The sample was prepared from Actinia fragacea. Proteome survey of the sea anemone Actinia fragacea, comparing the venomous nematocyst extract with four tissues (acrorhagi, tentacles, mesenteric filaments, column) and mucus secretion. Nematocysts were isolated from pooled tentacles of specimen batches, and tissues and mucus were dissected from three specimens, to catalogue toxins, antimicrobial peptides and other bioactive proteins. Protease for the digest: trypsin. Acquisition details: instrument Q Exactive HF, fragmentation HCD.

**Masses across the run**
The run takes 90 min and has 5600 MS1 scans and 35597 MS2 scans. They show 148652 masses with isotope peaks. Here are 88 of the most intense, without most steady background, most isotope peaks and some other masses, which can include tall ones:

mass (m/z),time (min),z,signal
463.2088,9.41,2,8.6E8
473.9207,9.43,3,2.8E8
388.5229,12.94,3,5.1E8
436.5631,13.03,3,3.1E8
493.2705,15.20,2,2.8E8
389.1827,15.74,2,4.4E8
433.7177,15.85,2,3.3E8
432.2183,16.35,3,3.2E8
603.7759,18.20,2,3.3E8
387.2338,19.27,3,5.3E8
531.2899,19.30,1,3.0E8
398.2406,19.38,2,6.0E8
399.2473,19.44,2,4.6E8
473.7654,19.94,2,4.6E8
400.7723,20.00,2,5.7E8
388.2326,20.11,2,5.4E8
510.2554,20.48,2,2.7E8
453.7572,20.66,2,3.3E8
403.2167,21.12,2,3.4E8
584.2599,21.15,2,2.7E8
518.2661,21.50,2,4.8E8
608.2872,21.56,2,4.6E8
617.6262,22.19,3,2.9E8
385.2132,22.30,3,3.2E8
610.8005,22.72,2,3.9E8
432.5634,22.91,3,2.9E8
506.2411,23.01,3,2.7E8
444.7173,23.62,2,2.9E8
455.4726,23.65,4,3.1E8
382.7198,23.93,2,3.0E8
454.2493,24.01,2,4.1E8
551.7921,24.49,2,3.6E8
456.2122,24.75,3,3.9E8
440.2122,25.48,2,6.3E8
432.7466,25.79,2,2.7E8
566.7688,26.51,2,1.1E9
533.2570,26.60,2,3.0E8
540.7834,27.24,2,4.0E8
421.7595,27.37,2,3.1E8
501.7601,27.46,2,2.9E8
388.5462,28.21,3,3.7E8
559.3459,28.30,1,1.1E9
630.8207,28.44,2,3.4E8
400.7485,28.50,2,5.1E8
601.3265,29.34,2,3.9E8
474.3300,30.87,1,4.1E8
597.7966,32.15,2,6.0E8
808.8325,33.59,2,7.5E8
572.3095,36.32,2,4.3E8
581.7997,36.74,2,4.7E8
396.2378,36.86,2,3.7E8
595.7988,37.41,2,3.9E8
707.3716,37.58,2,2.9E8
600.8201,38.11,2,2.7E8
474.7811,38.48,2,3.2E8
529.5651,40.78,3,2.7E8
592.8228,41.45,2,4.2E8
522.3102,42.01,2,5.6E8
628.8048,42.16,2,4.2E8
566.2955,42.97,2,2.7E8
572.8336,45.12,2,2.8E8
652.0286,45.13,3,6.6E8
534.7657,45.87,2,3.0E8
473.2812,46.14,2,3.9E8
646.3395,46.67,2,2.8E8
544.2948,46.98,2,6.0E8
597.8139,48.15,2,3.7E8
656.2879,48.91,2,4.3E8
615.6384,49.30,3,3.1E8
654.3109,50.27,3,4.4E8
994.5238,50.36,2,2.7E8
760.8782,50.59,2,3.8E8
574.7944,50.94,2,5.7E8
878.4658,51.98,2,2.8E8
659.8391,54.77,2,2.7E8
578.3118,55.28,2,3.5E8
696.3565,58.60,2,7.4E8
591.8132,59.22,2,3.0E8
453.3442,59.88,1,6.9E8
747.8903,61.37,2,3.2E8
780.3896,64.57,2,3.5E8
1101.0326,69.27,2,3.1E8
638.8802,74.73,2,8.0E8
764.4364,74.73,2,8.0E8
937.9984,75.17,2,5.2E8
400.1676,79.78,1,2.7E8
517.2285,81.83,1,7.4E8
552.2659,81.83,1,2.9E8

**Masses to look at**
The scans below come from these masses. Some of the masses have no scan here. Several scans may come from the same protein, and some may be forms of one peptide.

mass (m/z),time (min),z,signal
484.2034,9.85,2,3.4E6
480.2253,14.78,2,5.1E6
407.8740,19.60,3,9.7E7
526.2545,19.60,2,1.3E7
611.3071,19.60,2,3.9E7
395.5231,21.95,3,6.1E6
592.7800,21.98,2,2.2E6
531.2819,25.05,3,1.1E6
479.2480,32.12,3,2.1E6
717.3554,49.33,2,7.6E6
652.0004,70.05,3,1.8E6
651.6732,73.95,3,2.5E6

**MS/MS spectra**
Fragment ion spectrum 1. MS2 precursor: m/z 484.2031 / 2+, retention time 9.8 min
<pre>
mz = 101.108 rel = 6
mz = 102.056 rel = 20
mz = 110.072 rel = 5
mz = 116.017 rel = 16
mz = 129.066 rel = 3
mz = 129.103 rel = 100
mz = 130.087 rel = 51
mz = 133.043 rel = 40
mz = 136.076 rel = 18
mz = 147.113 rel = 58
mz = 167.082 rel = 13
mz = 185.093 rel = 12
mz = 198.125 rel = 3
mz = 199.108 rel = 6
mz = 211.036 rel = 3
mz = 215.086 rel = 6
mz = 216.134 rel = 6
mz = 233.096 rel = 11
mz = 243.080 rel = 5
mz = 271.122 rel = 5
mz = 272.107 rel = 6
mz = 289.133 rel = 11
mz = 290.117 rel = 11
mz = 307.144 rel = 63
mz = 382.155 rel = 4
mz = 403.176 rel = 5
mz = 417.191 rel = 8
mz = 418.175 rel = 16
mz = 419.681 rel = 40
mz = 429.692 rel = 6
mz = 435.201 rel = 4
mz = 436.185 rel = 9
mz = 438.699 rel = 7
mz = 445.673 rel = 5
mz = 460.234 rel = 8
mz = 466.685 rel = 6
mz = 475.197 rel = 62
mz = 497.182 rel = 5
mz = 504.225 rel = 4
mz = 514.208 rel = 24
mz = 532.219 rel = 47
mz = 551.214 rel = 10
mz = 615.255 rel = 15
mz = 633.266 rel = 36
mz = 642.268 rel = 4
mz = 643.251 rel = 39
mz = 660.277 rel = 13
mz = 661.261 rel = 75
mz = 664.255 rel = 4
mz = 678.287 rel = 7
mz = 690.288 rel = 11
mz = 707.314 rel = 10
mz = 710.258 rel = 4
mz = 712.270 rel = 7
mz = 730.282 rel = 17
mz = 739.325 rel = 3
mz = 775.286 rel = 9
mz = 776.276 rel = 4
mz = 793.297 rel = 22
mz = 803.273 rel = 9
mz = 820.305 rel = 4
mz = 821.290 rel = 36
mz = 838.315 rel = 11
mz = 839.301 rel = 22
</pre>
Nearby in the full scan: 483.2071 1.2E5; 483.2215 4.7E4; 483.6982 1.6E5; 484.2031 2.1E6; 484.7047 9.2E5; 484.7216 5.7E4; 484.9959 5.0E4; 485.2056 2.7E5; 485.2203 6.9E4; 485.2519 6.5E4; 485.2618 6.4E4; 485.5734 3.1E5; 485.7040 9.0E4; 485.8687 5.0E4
What each peak is:
y1: 147.113
y2: 307.144
y3: 436.185
y4: 551.214
y5: 707.314
y6^2: 419.681
b3: 417.191
b4: 532.219
b5: 661.261
b6: 821.290
y1-H2O: 129.103
y1-NH3: 130.087
y2-H2O: 289.133
y2-NH3: 290.117
y3-H2O: 418.175
y5-NH3: 690.288
b2-H2O: 243.080
b4-H2O: 514.208
b5-H2O: 643.251
a1: 102.056
a2: 233.096
a4: 504.225
a5: 633.266
a6: 793.297
parent-H2O^2: 475.197
MRD internal: 403.176
imm K: 101.108
imm C(cam): 133.043
Suggested sequence: EMRDEC[Carbamidomethyl]K 0.99
Protein: Uncharacterized protein LOC116290938 (LOC116290938, A0A6P8HMQ5, Actinia tenebrosa)

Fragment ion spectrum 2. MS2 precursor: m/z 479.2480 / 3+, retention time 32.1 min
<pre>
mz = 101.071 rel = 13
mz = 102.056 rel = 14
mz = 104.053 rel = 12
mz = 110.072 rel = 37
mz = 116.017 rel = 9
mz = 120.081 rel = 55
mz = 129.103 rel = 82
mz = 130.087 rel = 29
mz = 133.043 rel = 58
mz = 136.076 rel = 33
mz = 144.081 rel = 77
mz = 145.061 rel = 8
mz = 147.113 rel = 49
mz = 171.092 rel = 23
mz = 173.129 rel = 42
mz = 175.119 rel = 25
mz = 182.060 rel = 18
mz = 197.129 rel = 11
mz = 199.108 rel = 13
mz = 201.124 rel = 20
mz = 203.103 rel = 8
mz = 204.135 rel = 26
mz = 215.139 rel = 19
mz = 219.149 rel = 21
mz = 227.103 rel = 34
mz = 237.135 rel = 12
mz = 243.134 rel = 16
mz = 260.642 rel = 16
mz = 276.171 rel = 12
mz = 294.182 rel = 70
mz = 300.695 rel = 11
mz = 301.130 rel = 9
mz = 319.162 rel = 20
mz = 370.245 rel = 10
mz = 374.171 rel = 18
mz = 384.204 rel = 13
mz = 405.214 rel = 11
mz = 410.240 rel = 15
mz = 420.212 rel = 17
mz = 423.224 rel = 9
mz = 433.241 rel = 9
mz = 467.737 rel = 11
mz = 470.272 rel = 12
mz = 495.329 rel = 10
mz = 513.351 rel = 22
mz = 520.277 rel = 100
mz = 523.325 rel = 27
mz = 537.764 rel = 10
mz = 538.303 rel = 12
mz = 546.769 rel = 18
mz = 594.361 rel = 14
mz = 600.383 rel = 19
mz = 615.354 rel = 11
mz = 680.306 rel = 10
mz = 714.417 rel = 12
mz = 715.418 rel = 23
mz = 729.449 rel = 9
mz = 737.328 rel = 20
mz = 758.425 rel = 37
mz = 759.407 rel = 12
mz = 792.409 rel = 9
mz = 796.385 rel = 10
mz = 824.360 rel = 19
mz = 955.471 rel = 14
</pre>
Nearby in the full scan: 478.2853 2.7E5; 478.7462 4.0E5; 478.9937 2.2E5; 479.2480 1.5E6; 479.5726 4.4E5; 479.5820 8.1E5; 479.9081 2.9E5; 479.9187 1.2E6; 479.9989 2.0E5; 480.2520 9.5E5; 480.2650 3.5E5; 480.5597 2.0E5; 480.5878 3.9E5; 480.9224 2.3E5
What each peak is:
y1: 147.113
y2: 294.182
y3: 423.224
y4: 520.277
y4^2: 260.642
y5: 680.306
y6: 737.328
y7: 824.360
b2: 243.134
y1-H2O: 129.103
y1-NH3: 130.087
y2-H2O: 276.171
y3-H2O: 405.214
b4-H2O: 410.240
b5-H2O: 523.325
b6-H2O: 594.361
a1: 102.056
a2: 215.139
KGLA internal: 370.245
PEF internal: 374.171
imm F: 120.081
imm C(cam): 133.043
Suggested sequence: ELKGLASGC[Carbamidomethyl]PEFK 0.99
Protein: Uncharacterized protein LOC116290938 (LOC116290938, A0A6P8HMQ5, Actinia tenebrosa)

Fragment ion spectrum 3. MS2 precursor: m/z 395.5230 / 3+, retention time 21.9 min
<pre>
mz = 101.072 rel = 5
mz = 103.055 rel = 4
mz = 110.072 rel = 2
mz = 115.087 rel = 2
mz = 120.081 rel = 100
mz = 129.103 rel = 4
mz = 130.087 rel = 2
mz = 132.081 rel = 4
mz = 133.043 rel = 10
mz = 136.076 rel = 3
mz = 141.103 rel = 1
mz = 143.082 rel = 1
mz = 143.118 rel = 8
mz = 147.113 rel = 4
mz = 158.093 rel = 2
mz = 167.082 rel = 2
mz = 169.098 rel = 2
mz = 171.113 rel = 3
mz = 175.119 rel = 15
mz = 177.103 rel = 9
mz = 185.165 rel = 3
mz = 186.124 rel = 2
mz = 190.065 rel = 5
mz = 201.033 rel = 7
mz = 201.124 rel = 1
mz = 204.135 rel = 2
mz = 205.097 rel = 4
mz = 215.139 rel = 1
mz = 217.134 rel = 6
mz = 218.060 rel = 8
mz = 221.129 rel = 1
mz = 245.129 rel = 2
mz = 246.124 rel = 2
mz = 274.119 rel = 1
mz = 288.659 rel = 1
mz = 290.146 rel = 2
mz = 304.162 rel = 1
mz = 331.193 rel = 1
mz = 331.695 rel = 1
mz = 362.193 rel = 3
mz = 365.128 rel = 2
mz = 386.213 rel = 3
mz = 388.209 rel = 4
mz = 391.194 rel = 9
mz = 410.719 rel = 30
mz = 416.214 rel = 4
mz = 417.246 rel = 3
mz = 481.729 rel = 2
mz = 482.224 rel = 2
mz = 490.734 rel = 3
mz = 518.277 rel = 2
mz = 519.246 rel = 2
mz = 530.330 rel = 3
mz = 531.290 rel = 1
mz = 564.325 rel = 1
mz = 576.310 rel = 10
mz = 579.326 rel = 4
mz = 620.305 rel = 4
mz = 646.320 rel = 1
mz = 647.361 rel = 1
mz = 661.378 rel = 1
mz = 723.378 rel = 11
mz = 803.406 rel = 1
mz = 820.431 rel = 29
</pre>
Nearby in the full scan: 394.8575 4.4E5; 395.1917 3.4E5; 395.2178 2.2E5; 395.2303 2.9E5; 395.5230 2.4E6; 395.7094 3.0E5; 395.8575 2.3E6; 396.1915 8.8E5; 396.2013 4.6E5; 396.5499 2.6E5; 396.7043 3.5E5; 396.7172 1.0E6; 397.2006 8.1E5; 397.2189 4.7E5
What each peak is:
y1: 175.119
y2: 290.146
y3: 391.194
y4: 576.310
y4^2: 288.659
y5: 723.378
y5^2: 362.193
y6: 820.431
y6^2: 410.719
y7^2: 490.734
y8^2: 519.246
b2: 205.097
b3: 365.128
y1-NH3: 158.093
y6-NH3: 803.406
y7-H2O^2: 481.729
y7-NH3^2: 482.224
a2: 177.103
GC[Carbamidomethyl]-CO internal: 190.065
PF-CO internal: 217.134
GC[Carbamidomethyl] internal: 218.060
PF internal: 245.129
PFK[Carbamidomethyl]T internal: 531.290
PFK[Carbamidomethyl]TD internal: 646.320
imm F: 120.081
imm C(cam): 133.043
Suggested sequence: FGC[Carbamidomethyl]PFK[Carbamidomethyl]TDR 0.75
Protein: Uncharacterized protein LOC116290938 (LOC116290938, A0A6P8HMQ5, Actinia tenebrosa), if the peptide is right

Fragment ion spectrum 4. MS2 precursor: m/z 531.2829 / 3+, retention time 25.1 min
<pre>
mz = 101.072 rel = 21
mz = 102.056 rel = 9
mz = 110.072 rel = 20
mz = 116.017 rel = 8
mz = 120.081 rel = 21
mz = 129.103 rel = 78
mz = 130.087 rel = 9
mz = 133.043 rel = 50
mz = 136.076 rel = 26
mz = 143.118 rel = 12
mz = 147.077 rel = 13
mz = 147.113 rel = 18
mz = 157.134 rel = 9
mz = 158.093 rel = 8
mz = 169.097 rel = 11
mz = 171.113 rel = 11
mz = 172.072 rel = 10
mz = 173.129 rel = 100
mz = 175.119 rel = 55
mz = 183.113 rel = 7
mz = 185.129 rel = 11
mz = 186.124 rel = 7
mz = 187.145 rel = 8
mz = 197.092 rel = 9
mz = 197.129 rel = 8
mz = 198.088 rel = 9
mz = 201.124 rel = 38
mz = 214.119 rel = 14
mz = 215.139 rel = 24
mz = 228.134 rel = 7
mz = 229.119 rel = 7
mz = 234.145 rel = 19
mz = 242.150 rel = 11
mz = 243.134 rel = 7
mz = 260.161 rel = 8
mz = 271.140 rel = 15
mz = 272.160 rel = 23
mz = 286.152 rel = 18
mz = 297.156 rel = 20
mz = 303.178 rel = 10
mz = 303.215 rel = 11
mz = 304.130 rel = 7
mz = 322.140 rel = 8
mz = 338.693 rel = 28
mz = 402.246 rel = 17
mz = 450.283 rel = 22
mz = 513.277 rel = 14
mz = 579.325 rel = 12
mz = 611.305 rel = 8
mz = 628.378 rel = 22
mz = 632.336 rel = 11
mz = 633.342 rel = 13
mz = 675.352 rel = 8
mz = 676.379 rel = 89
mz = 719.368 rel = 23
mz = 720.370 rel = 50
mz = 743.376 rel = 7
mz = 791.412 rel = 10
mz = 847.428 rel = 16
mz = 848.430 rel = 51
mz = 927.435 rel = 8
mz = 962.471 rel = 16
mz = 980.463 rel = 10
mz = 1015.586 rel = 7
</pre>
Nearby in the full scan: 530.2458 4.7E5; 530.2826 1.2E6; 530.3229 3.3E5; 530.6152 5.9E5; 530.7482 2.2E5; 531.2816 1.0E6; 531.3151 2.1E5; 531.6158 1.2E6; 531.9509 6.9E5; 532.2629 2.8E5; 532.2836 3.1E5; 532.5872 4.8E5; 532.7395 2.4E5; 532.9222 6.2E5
Compared with scan 2, the neutral mass is about 156.10 Da heavier. The peaks in common include that scan's b2. Shifted by that mass, divided by the ion's charge: scan 2's y1 to 303.215 (y2 here), y2 to 450.283 (y3 here), y3 to 579.325 (y4 here), y4 to 676.379 (y5 here), y4^2 to 338.693 (y5^2 here).
What each peak is:
y1: 175.119
y2: 303.215
y3: 450.283
y4: 579.325
y5: 676.379
y5^2: 338.693
y8: 980.463
y11^2: 611.305
y12^2: 675.352
b2: 243.134
y1-NH3: 158.093
a1: 102.056
a2: 215.139
GLA internal: 242.150
LAS internal: 272.160
imm F: 120.081
imm C(cam): 133.043
Suggested sequence: ELKGLASGC[Carbamidomethyl]PEFKR 0.99
Protein: Uncharacterized protein LOC116290938 (LOC116290938, A0A6P8HMQ5, Actinia tenebrosa)

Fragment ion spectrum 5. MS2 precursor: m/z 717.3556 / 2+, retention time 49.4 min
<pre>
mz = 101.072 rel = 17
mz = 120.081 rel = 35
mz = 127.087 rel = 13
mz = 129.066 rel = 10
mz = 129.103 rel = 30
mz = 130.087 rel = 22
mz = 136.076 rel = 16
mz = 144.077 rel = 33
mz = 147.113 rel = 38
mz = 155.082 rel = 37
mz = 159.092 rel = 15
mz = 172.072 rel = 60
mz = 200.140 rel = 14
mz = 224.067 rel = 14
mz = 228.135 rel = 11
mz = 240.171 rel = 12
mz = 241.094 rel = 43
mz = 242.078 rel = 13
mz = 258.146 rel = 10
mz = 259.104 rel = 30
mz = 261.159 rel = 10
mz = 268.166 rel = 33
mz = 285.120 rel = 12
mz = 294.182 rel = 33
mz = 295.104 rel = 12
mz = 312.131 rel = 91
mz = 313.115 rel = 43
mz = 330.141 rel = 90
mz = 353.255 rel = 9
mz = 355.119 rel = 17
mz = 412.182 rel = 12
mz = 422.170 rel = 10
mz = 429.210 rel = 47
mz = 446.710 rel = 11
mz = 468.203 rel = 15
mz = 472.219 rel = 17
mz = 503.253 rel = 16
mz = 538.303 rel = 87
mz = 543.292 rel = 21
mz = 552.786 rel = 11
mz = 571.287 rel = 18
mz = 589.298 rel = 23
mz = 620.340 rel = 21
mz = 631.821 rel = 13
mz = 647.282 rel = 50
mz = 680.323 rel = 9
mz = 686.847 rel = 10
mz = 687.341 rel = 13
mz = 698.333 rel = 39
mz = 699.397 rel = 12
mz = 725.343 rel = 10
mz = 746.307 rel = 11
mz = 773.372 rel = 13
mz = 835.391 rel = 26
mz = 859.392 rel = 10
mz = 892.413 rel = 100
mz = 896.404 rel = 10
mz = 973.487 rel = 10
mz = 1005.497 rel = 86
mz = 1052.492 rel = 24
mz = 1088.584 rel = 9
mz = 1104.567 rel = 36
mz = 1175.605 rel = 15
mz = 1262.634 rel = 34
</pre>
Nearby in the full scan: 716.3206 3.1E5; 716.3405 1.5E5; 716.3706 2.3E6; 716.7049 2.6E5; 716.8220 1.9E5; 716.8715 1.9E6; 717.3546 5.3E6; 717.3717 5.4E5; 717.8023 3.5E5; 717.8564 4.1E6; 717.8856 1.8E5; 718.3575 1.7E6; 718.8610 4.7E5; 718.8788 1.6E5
What each peak is:
y1: 147.113
y2: 294.182
y4: 538.303
y5: 698.333
y6: 835.391
y7: 892.413
y7^2: 446.710
y8: 1005.497
y8^2: 503.253
y9: 1104.567
y9^2: 552.786
y10: 1175.605
y11: 1262.634
y11^2: 631.821
b1: 172.072
b2: 259.104
b3: 330.141
b4: 429.210
b8: 896.404
y1-H2O: 129.103
y1-NH3: 130.087
b2-H2O: 241.094
b2-NH3: 242.078
b3-H2O: 312.131
b3-NH3: 313.115
b4-NH3: 412.182
a1: 144.077
SAV internal: 258.146
GHC[Carbamidomethyl] internal: 355.119
IGHC[Carbamidomethyl] internal: 468.203
imm Q: 101.072
imm F: 120.081
Suggested sequence: [Carbamyl]-QSAVIGHC[Carbamidomethyl]PFFK 0.90
Protein: Uncharacterized protein LOC116290938 (LOC116290938, A0A6P8HMQ5, Actinia tenebrosa)

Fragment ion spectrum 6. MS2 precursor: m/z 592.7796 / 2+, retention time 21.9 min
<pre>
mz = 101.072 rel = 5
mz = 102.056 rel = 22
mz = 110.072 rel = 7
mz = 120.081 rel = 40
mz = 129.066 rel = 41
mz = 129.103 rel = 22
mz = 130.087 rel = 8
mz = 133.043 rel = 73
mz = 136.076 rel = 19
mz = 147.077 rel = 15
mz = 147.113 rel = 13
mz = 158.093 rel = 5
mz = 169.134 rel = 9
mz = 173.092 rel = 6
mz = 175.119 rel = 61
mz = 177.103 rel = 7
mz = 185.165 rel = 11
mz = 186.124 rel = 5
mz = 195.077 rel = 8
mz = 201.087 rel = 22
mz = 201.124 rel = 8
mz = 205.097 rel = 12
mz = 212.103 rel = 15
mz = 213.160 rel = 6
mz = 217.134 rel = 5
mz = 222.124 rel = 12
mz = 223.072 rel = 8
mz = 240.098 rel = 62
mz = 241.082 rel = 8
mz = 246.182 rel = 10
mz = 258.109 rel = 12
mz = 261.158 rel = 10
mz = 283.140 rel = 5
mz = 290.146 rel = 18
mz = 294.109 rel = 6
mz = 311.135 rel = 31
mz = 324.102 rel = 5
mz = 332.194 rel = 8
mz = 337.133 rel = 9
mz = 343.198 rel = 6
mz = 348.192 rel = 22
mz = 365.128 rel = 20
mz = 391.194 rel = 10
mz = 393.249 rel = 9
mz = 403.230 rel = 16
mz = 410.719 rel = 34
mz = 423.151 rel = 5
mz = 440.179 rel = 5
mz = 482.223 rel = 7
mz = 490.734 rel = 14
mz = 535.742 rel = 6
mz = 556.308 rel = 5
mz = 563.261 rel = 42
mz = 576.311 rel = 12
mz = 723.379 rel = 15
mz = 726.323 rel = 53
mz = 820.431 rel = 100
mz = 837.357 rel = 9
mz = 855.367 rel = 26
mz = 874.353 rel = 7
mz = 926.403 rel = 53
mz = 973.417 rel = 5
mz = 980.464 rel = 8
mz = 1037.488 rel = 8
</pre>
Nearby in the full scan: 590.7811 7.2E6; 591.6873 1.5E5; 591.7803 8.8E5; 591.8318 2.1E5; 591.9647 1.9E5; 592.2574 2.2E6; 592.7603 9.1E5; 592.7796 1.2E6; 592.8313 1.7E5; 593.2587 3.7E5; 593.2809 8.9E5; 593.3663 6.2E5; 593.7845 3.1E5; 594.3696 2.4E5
What each peak is:
y1: 175.119
y2: 290.146
y3: 391.194
y4: 576.311
y5: 723.379
y6: 820.431
y6^2: 410.719
y7: 980.464
y7^2: 490.734
y8: 1037.488
b2: 205.097
b3: 365.128
y1-NH3: 158.093
y7-NH3^2: 482.223
a2: 177.103
a3: 337.133
imm F: 120.081
imm C(cam): 133.043
Suggested sequence: FGC[Carbamidomethyl]PFK[Carbamidomethyl]TDR 0.90
Protein: Uncharacterized protein LOC116290938 (LOC116290938, A0A6P8HMQ5, Actinia tenebrosa)

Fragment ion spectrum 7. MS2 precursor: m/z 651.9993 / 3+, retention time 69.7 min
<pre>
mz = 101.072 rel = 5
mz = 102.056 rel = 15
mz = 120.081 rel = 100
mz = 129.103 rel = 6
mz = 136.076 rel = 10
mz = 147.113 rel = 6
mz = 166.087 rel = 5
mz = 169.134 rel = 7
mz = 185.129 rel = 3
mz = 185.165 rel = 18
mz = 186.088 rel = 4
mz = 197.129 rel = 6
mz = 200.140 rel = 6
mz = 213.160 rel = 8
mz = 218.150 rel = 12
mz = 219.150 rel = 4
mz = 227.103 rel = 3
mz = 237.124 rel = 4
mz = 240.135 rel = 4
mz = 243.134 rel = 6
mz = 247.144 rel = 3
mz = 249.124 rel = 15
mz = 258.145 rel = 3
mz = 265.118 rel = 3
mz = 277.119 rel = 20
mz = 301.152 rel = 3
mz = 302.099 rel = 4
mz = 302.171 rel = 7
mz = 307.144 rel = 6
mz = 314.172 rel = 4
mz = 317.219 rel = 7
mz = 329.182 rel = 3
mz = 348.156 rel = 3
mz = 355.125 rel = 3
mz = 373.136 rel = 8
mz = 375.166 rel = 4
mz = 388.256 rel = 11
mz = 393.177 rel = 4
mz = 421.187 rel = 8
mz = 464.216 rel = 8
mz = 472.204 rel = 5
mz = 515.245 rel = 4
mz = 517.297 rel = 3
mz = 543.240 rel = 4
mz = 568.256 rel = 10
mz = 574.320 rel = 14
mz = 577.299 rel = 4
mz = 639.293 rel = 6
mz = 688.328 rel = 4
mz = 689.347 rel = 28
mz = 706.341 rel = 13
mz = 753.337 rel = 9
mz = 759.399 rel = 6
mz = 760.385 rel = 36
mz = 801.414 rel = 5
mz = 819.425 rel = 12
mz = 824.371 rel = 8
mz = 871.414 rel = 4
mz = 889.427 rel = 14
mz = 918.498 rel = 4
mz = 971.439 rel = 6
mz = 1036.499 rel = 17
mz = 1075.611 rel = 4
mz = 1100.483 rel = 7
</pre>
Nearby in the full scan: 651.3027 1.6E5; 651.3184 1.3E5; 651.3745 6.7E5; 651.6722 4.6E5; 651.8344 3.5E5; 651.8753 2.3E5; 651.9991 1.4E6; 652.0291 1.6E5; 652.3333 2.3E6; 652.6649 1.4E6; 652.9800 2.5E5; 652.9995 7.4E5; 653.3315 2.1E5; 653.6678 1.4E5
What each peak is:
y1: 147.113
y2: 218.150
y3: 317.219
y4: 388.256
y5: 517.297
y6: 574.320
y7: 689.347
y8: 760.385
y9: 889.427
y10: 1036.499
b2: 265.118
b3: 393.177
b4: 464.216
b5: 577.299
b6: 706.341
b7: 819.425
b8: 918.498
y1-H2O: 129.103
y2-H2O: 200.140
y9-H2O: 871.414
b3-H2O: 375.166
b6-H2O: 688.328
b7-H2O: 801.414
a2: 237.124
AL internal: 185.129
LV-CO internal: 185.165
LV internal: 213.160
VF-CO internal: 219.150
LE internal: 243.134
VF internal: 247.144
FE-CO internal: 249.124
FE internal: 277.119
TQA internal: 301.152
N[Deamidated]GE internal: 302.099
ALE internal: 314.172
FEA internal: 348.156
EAN[Deamidated]G internal: 373.136
imm Q: 101.072
imm E: 102.056
imm F: 120.081
imm Y: 136.076
Suggested sequence: YTQALELVFEAN[Deamidated]GEAVAK 0.99
Protein: Uncharacterized protein LOC116290938 (LOC116290938, A0A6P8HMQ5, Actinia tenebrosa)

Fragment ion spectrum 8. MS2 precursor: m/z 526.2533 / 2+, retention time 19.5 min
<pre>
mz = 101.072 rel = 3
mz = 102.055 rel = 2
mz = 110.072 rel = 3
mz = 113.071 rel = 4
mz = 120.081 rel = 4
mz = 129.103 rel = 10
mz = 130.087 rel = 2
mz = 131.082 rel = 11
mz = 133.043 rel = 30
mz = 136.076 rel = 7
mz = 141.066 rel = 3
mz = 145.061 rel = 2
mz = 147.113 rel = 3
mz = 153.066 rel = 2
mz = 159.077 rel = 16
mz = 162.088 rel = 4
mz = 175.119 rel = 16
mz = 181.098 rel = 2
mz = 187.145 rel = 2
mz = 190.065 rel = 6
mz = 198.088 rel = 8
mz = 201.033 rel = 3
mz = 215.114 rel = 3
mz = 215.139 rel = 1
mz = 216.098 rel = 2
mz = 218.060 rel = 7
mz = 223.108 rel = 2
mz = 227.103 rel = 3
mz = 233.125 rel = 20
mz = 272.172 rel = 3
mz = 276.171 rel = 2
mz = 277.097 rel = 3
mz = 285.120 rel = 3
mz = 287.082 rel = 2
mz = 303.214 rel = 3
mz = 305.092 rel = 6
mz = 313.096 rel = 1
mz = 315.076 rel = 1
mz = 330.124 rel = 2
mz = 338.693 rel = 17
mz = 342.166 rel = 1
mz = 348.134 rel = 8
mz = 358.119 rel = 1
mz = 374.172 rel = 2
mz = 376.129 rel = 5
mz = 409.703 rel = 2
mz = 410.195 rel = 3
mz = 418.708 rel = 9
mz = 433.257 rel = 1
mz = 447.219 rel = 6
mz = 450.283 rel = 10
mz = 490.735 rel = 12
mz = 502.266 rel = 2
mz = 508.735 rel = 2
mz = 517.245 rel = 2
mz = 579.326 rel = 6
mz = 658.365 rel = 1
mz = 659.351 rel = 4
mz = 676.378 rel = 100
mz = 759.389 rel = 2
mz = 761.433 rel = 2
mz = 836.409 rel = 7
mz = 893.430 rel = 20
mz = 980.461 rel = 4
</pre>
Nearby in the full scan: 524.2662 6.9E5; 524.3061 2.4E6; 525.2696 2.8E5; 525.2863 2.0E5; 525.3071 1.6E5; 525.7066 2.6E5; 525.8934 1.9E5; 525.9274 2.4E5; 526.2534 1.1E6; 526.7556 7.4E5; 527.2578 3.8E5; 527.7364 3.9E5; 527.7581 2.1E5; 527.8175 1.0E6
Compared with scan 4, the neutral mass is about 540.33 Da lighter. Recurring here: that scan's y1, y2, y3, y4, y5, y5^2 and y8.
What each peak is:
y1: 175.119
y2: 303.214
y3: 450.283
y4: 579.326
y5: 676.378
y5^2: 338.693
y6: 836.409
y6^2: 418.708
y7: 893.430
y7^2: 447.219
y8: 980.461
y8^2: 490.735
b2: 159.077
b3: 216.098
b4: 376.129
y3-NH3: 433.257
y5-H2O: 658.365
y5-NH3: 659.351
y6-H2O^2: 409.703
y6-NH3^2: 410.195
b2-H2O: 141.066
b3-H2O: 198.088
b4-H2O: 358.119
a2: 131.082
a4: 348.134
parent-H2O^2: 517.245
SG internal: 145.061
GC[Carbamidomethyl]-CO internal: 190.065
GC[Carbamidomethyl] internal: 218.060
PE internal: 227.103
FK internal: 276.171
SGC[Carbamidomethyl]-H2O internal: 287.082
SGC[Carbamidomethyl] internal: 305.092
PEF internal: 374.172
PEFK internal: 502.266
imm E: 102.055
imm F: 120.081
imm C(cam): 133.043
Suggested sequence: ASGC[Carbamidomethyl]PEFKR 0.99
Protein: Uncharacterized protein LOC116290938 (LOC116290938, A0A6P8HMQ5, Actinia tenebrosa)

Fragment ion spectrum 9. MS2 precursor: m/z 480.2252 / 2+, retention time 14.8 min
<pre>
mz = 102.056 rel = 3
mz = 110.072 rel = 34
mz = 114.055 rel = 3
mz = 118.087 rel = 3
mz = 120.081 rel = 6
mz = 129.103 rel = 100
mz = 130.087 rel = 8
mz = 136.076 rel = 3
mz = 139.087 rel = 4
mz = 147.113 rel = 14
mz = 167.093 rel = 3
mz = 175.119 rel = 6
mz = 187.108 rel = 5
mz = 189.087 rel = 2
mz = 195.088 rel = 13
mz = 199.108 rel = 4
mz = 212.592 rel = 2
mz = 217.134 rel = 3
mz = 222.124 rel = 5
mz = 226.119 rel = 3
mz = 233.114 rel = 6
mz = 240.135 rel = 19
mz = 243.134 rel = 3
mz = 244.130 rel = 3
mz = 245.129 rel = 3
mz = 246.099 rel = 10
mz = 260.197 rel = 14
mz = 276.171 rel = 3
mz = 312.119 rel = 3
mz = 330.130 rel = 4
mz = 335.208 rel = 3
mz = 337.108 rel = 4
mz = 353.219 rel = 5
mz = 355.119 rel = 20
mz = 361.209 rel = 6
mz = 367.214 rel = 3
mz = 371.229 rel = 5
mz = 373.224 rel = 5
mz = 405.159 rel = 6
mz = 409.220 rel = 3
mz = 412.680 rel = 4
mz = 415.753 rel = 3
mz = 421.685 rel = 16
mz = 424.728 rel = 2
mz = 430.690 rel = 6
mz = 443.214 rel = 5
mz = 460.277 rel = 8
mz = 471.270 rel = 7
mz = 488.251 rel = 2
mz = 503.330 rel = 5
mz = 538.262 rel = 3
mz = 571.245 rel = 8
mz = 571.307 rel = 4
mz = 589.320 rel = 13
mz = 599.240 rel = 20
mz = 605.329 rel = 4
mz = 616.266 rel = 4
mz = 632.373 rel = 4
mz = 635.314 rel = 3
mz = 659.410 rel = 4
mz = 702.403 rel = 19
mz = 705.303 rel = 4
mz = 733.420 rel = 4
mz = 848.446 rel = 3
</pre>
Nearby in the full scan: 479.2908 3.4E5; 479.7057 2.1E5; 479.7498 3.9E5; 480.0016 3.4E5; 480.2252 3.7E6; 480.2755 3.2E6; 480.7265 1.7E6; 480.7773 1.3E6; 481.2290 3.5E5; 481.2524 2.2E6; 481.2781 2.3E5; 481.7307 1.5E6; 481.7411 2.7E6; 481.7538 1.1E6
What each peak is:
y1: 118.087
y2: 233.114
y3: 361.209
y5: 605.329
b2: 195.088
b3: 355.119
b5: 599.240
b7^2: 421.685
b3-H2O: 337.108
b7-H2O^2: 412.680
a2: 167.093
a5: 571.245
PFK internal: 373.224
C[Carbamidomethyl]PF internal: 405.159
PFKD internal: 488.251
imm H: 110.072
imm F: 120.081
Suggested sequence: HGC[Carbamidomethyl]PFKDV 0.95
Protein: Uncharacterized protein LOC116290938 (LOC116290938, A0A6P8HMQ5, Actinia tenebrosa)

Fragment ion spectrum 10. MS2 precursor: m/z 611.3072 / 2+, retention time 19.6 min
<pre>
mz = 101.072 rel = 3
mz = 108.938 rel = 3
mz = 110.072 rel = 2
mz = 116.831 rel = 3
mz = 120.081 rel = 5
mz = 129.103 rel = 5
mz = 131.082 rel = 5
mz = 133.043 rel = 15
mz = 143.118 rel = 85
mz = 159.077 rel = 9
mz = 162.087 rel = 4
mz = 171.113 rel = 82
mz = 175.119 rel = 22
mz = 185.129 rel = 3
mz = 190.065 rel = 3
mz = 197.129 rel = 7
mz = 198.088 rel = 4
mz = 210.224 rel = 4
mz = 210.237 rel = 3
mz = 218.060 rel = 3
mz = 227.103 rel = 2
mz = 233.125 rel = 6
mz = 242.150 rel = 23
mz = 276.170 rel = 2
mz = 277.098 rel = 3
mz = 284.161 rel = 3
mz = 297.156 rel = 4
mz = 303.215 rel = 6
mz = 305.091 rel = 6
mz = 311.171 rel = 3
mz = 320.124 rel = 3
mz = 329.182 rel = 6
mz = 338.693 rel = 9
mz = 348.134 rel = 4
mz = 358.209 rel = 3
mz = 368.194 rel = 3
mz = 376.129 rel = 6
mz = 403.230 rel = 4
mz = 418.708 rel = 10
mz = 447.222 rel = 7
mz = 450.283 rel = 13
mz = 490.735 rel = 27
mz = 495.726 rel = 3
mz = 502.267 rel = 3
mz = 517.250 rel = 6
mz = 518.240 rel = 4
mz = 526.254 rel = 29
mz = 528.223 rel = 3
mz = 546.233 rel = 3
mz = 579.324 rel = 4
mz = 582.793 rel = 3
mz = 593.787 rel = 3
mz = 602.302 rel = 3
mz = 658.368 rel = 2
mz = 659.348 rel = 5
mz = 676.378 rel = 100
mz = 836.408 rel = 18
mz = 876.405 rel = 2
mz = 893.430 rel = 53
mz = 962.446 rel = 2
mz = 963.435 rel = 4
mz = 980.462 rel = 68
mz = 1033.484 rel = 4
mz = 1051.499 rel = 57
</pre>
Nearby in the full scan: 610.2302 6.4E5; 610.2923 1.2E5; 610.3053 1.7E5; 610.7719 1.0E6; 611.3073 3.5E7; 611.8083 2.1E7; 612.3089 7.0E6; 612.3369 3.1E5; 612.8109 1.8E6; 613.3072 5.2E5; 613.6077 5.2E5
Relative to scan 8, the neutral mass is about 170.11 Da heavier. The two peak together, so the shorter may have broken off the longer in the ion source. Recurring here: scan 8's y5, y5^2, y6, y6^2, y7, y7^2, y8 and y8^2. Moved by the same mass: scan 8's b2 to 329.182 (b4 here), b4 to 546.233 (b6 here).
What each peak is:
y1: 175.119
y2: 303.215
y3: 450.283
y4: 579.324
y5: 676.378
y5^2: 338.693
y6: 836.408
y6^2: 418.708
y7: 893.430
y7^2: 447.222
y8: 980.462
y8^2: 490.735
y9: 1051.499
y9^2: 526.254
y10^2: 582.793
b2: 171.113
b3: 242.150
b4: 329.182
b6: 546.233
y5-H2O: 658.368
y5-NH3: 659.348
y7-NH3: 876.405
y8-H2O: 962.446
y8-NH3: 963.435
y9-H2O: 1033.484
y9-H2O^2: 517.250
b4-H2O: 311.171
b5-H2O: 368.194
b6-H2O: 528.223
a2: 143.118
a6: 518.240
parent-H2O^2: 602.302
AS-CO internal: 131.082
AS internal: 159.077
LA internal: 185.129
GC[Carbamidomethyl]-CO internal: 190.065
GC[Carbamidomethyl] internal: 218.060
PE internal: 227.103
FK internal: 276.170
SGC[Carbamidomethyl] internal: 305.091
ASGC[Carbamidomethyl] internal: 376.129
PEFK internal: 502.267
imm F: 120.081
imm C(cam): 133.043
Suggested sequence: GLASGC[Carbamidomethyl]PEFKR 0.99
Protein: Uncharacterized protein LOC116290938 (LOC116290938, A0A6P8HMQ5, Actinia tenebrosa)

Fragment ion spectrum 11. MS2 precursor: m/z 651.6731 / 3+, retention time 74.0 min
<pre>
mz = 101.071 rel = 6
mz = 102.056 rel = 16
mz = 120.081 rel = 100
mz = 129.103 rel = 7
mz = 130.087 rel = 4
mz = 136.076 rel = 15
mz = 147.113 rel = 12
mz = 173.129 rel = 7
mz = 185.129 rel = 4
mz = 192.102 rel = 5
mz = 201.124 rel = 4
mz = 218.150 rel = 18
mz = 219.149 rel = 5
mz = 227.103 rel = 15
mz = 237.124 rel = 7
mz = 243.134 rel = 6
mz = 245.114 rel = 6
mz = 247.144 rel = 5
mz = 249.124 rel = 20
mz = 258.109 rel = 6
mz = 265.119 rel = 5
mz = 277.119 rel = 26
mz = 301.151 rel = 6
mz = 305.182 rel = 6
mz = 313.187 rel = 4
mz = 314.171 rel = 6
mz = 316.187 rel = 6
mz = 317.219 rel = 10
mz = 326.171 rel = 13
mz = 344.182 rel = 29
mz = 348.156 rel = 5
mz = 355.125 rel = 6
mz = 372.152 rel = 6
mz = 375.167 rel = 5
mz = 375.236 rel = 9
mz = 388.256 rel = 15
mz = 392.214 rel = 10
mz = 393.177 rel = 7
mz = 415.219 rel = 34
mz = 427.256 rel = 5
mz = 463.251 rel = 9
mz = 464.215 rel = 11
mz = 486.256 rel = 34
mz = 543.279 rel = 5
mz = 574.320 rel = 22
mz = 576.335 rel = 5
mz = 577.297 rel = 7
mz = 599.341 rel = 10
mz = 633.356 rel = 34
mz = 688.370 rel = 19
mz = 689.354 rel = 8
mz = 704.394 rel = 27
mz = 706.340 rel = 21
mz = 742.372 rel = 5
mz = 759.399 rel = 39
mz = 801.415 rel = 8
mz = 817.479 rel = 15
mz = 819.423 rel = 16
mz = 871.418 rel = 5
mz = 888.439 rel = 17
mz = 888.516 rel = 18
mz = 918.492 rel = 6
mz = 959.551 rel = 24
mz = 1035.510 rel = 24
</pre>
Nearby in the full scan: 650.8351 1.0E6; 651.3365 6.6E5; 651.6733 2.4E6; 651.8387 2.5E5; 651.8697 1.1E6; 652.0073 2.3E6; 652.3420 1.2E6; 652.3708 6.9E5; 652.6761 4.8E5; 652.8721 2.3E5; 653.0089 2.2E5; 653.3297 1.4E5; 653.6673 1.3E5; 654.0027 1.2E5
Compared with scan 7, this peptide measures about 0.98 Da lighter. Shared peaks include that scan's b6, b7, b8, y1, y2, y3, y4 and y6. Shifted by that mass: that scan's y8 to 759.399, y9 to 888.439, y10 to 1035.510.
What each peak is:
y1: 147.113
y2: 218.150
y3: 317.219
y4: 388.256
y6: 574.320
y8: 759.399
y9: 888.439
y10: 1035.510
b2: 265.119
b3: 393.177
b4: 464.215
b5: 577.297
b6: 706.340
b7: 819.423
b8: 918.492
y1-H2O: 129.103
y1-NH3: 130.087
y2-NH3: 201.124
y8-NH3: 742.372
y9-NH3: 871.418
b3-H2O: 375.167
b7-H2O: 801.415
a2: 237.124
AL internal: 185.129
VF-CO internal: 219.149
LE internal: 243.134
VF internal: 247.144
FE-CO internal: 249.124
GEA internal: 258.109
FE internal: 277.119
TQA internal: 301.151
QAL internal: 313.187
ALE internal: 314.171
FEA internal: 348.156
EANG internal: 372.152
ALEL internal: 427.256
imm Q: 101.071
imm E: 102.056
imm F: 120.081
imm Y: 136.076
Suggested sequence: YTQALELVFEANGEAVAK 0.99
Protein: Uncharacterized protein LOC116290938 (LOC116290938, A0A6P8HMQ5, Actinia tenebrosa)

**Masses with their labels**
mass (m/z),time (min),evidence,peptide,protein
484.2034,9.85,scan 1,EMRDEC[Carbamidomethyl]K,Uncharacterized protein LOC116290938 (A0A6P8HMQ5)
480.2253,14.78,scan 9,HGC[Carbamidomethyl]PFKDV,Uncharacterized protein LOC116290938 (A0A6P8HMQ5)
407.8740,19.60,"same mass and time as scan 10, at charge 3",GLASGC[Carbamidomethyl]PEFKR,Uncharacterized protein LOC116290938 (A0A6P8HMQ5)
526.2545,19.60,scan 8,ASGC[Carbamidomethyl]PEFKR,Uncharacterized protein LOC116290938 (A0A6P8HMQ5)
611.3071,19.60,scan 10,GLASGC[Carbamidomethyl]PEFKR,Uncharacterized protein LOC116290938 (A0A6P8HMQ5)
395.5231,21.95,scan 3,FGC[Carbamidomethyl]PFK[Carbamidomethyl]TDR (uncertain),"Uncharacterized protein LOC116290938 (A0A6P8HMQ5), if the peptide is right"
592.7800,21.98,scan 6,FGC[Carbamidomethyl]PFK[Carbamidomethyl]TDR,Uncharacterized protein LOC116290938 (A0A6P8HMQ5)
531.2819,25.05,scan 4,ELKGLASGC[Carbamidomethyl]PEFKR,Uncharacterized protein LOC116290938 (A0A6P8HMQ5)
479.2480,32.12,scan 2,ELKGLASGC[Carbamidomethyl]PEFK,Uncharacterized protein LOC116290938 (A0A6P8HMQ5)
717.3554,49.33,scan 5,[Carbamyl]-QSAVIGHC[Carbamidomethyl]PFFK,Uncharacterized protein LOC116290938 (A0A6P8HMQ5)
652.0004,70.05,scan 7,YTQALELVFEAN[Deamidated]GEAVAK,Uncharacterized protein LOC116290938 (A0A6P8HMQ5)
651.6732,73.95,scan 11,YTQALELVFEANGEAVAK,Uncharacterized protein LOC116290938 (A0A6P8HMQ5)

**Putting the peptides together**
- Scans 1, 2, 4, 5, 6, 7, 8, 9, 10 and 11: 9 peptides of Uncharacterized protein LOC116290938 (LOC116290938, A0A6P8HMQ5, Actinia tenebrosa). These scans cover residues 401-407, 426-446, 480-501 and 524-541 of its 676 residues. Scan 3 may belong here too.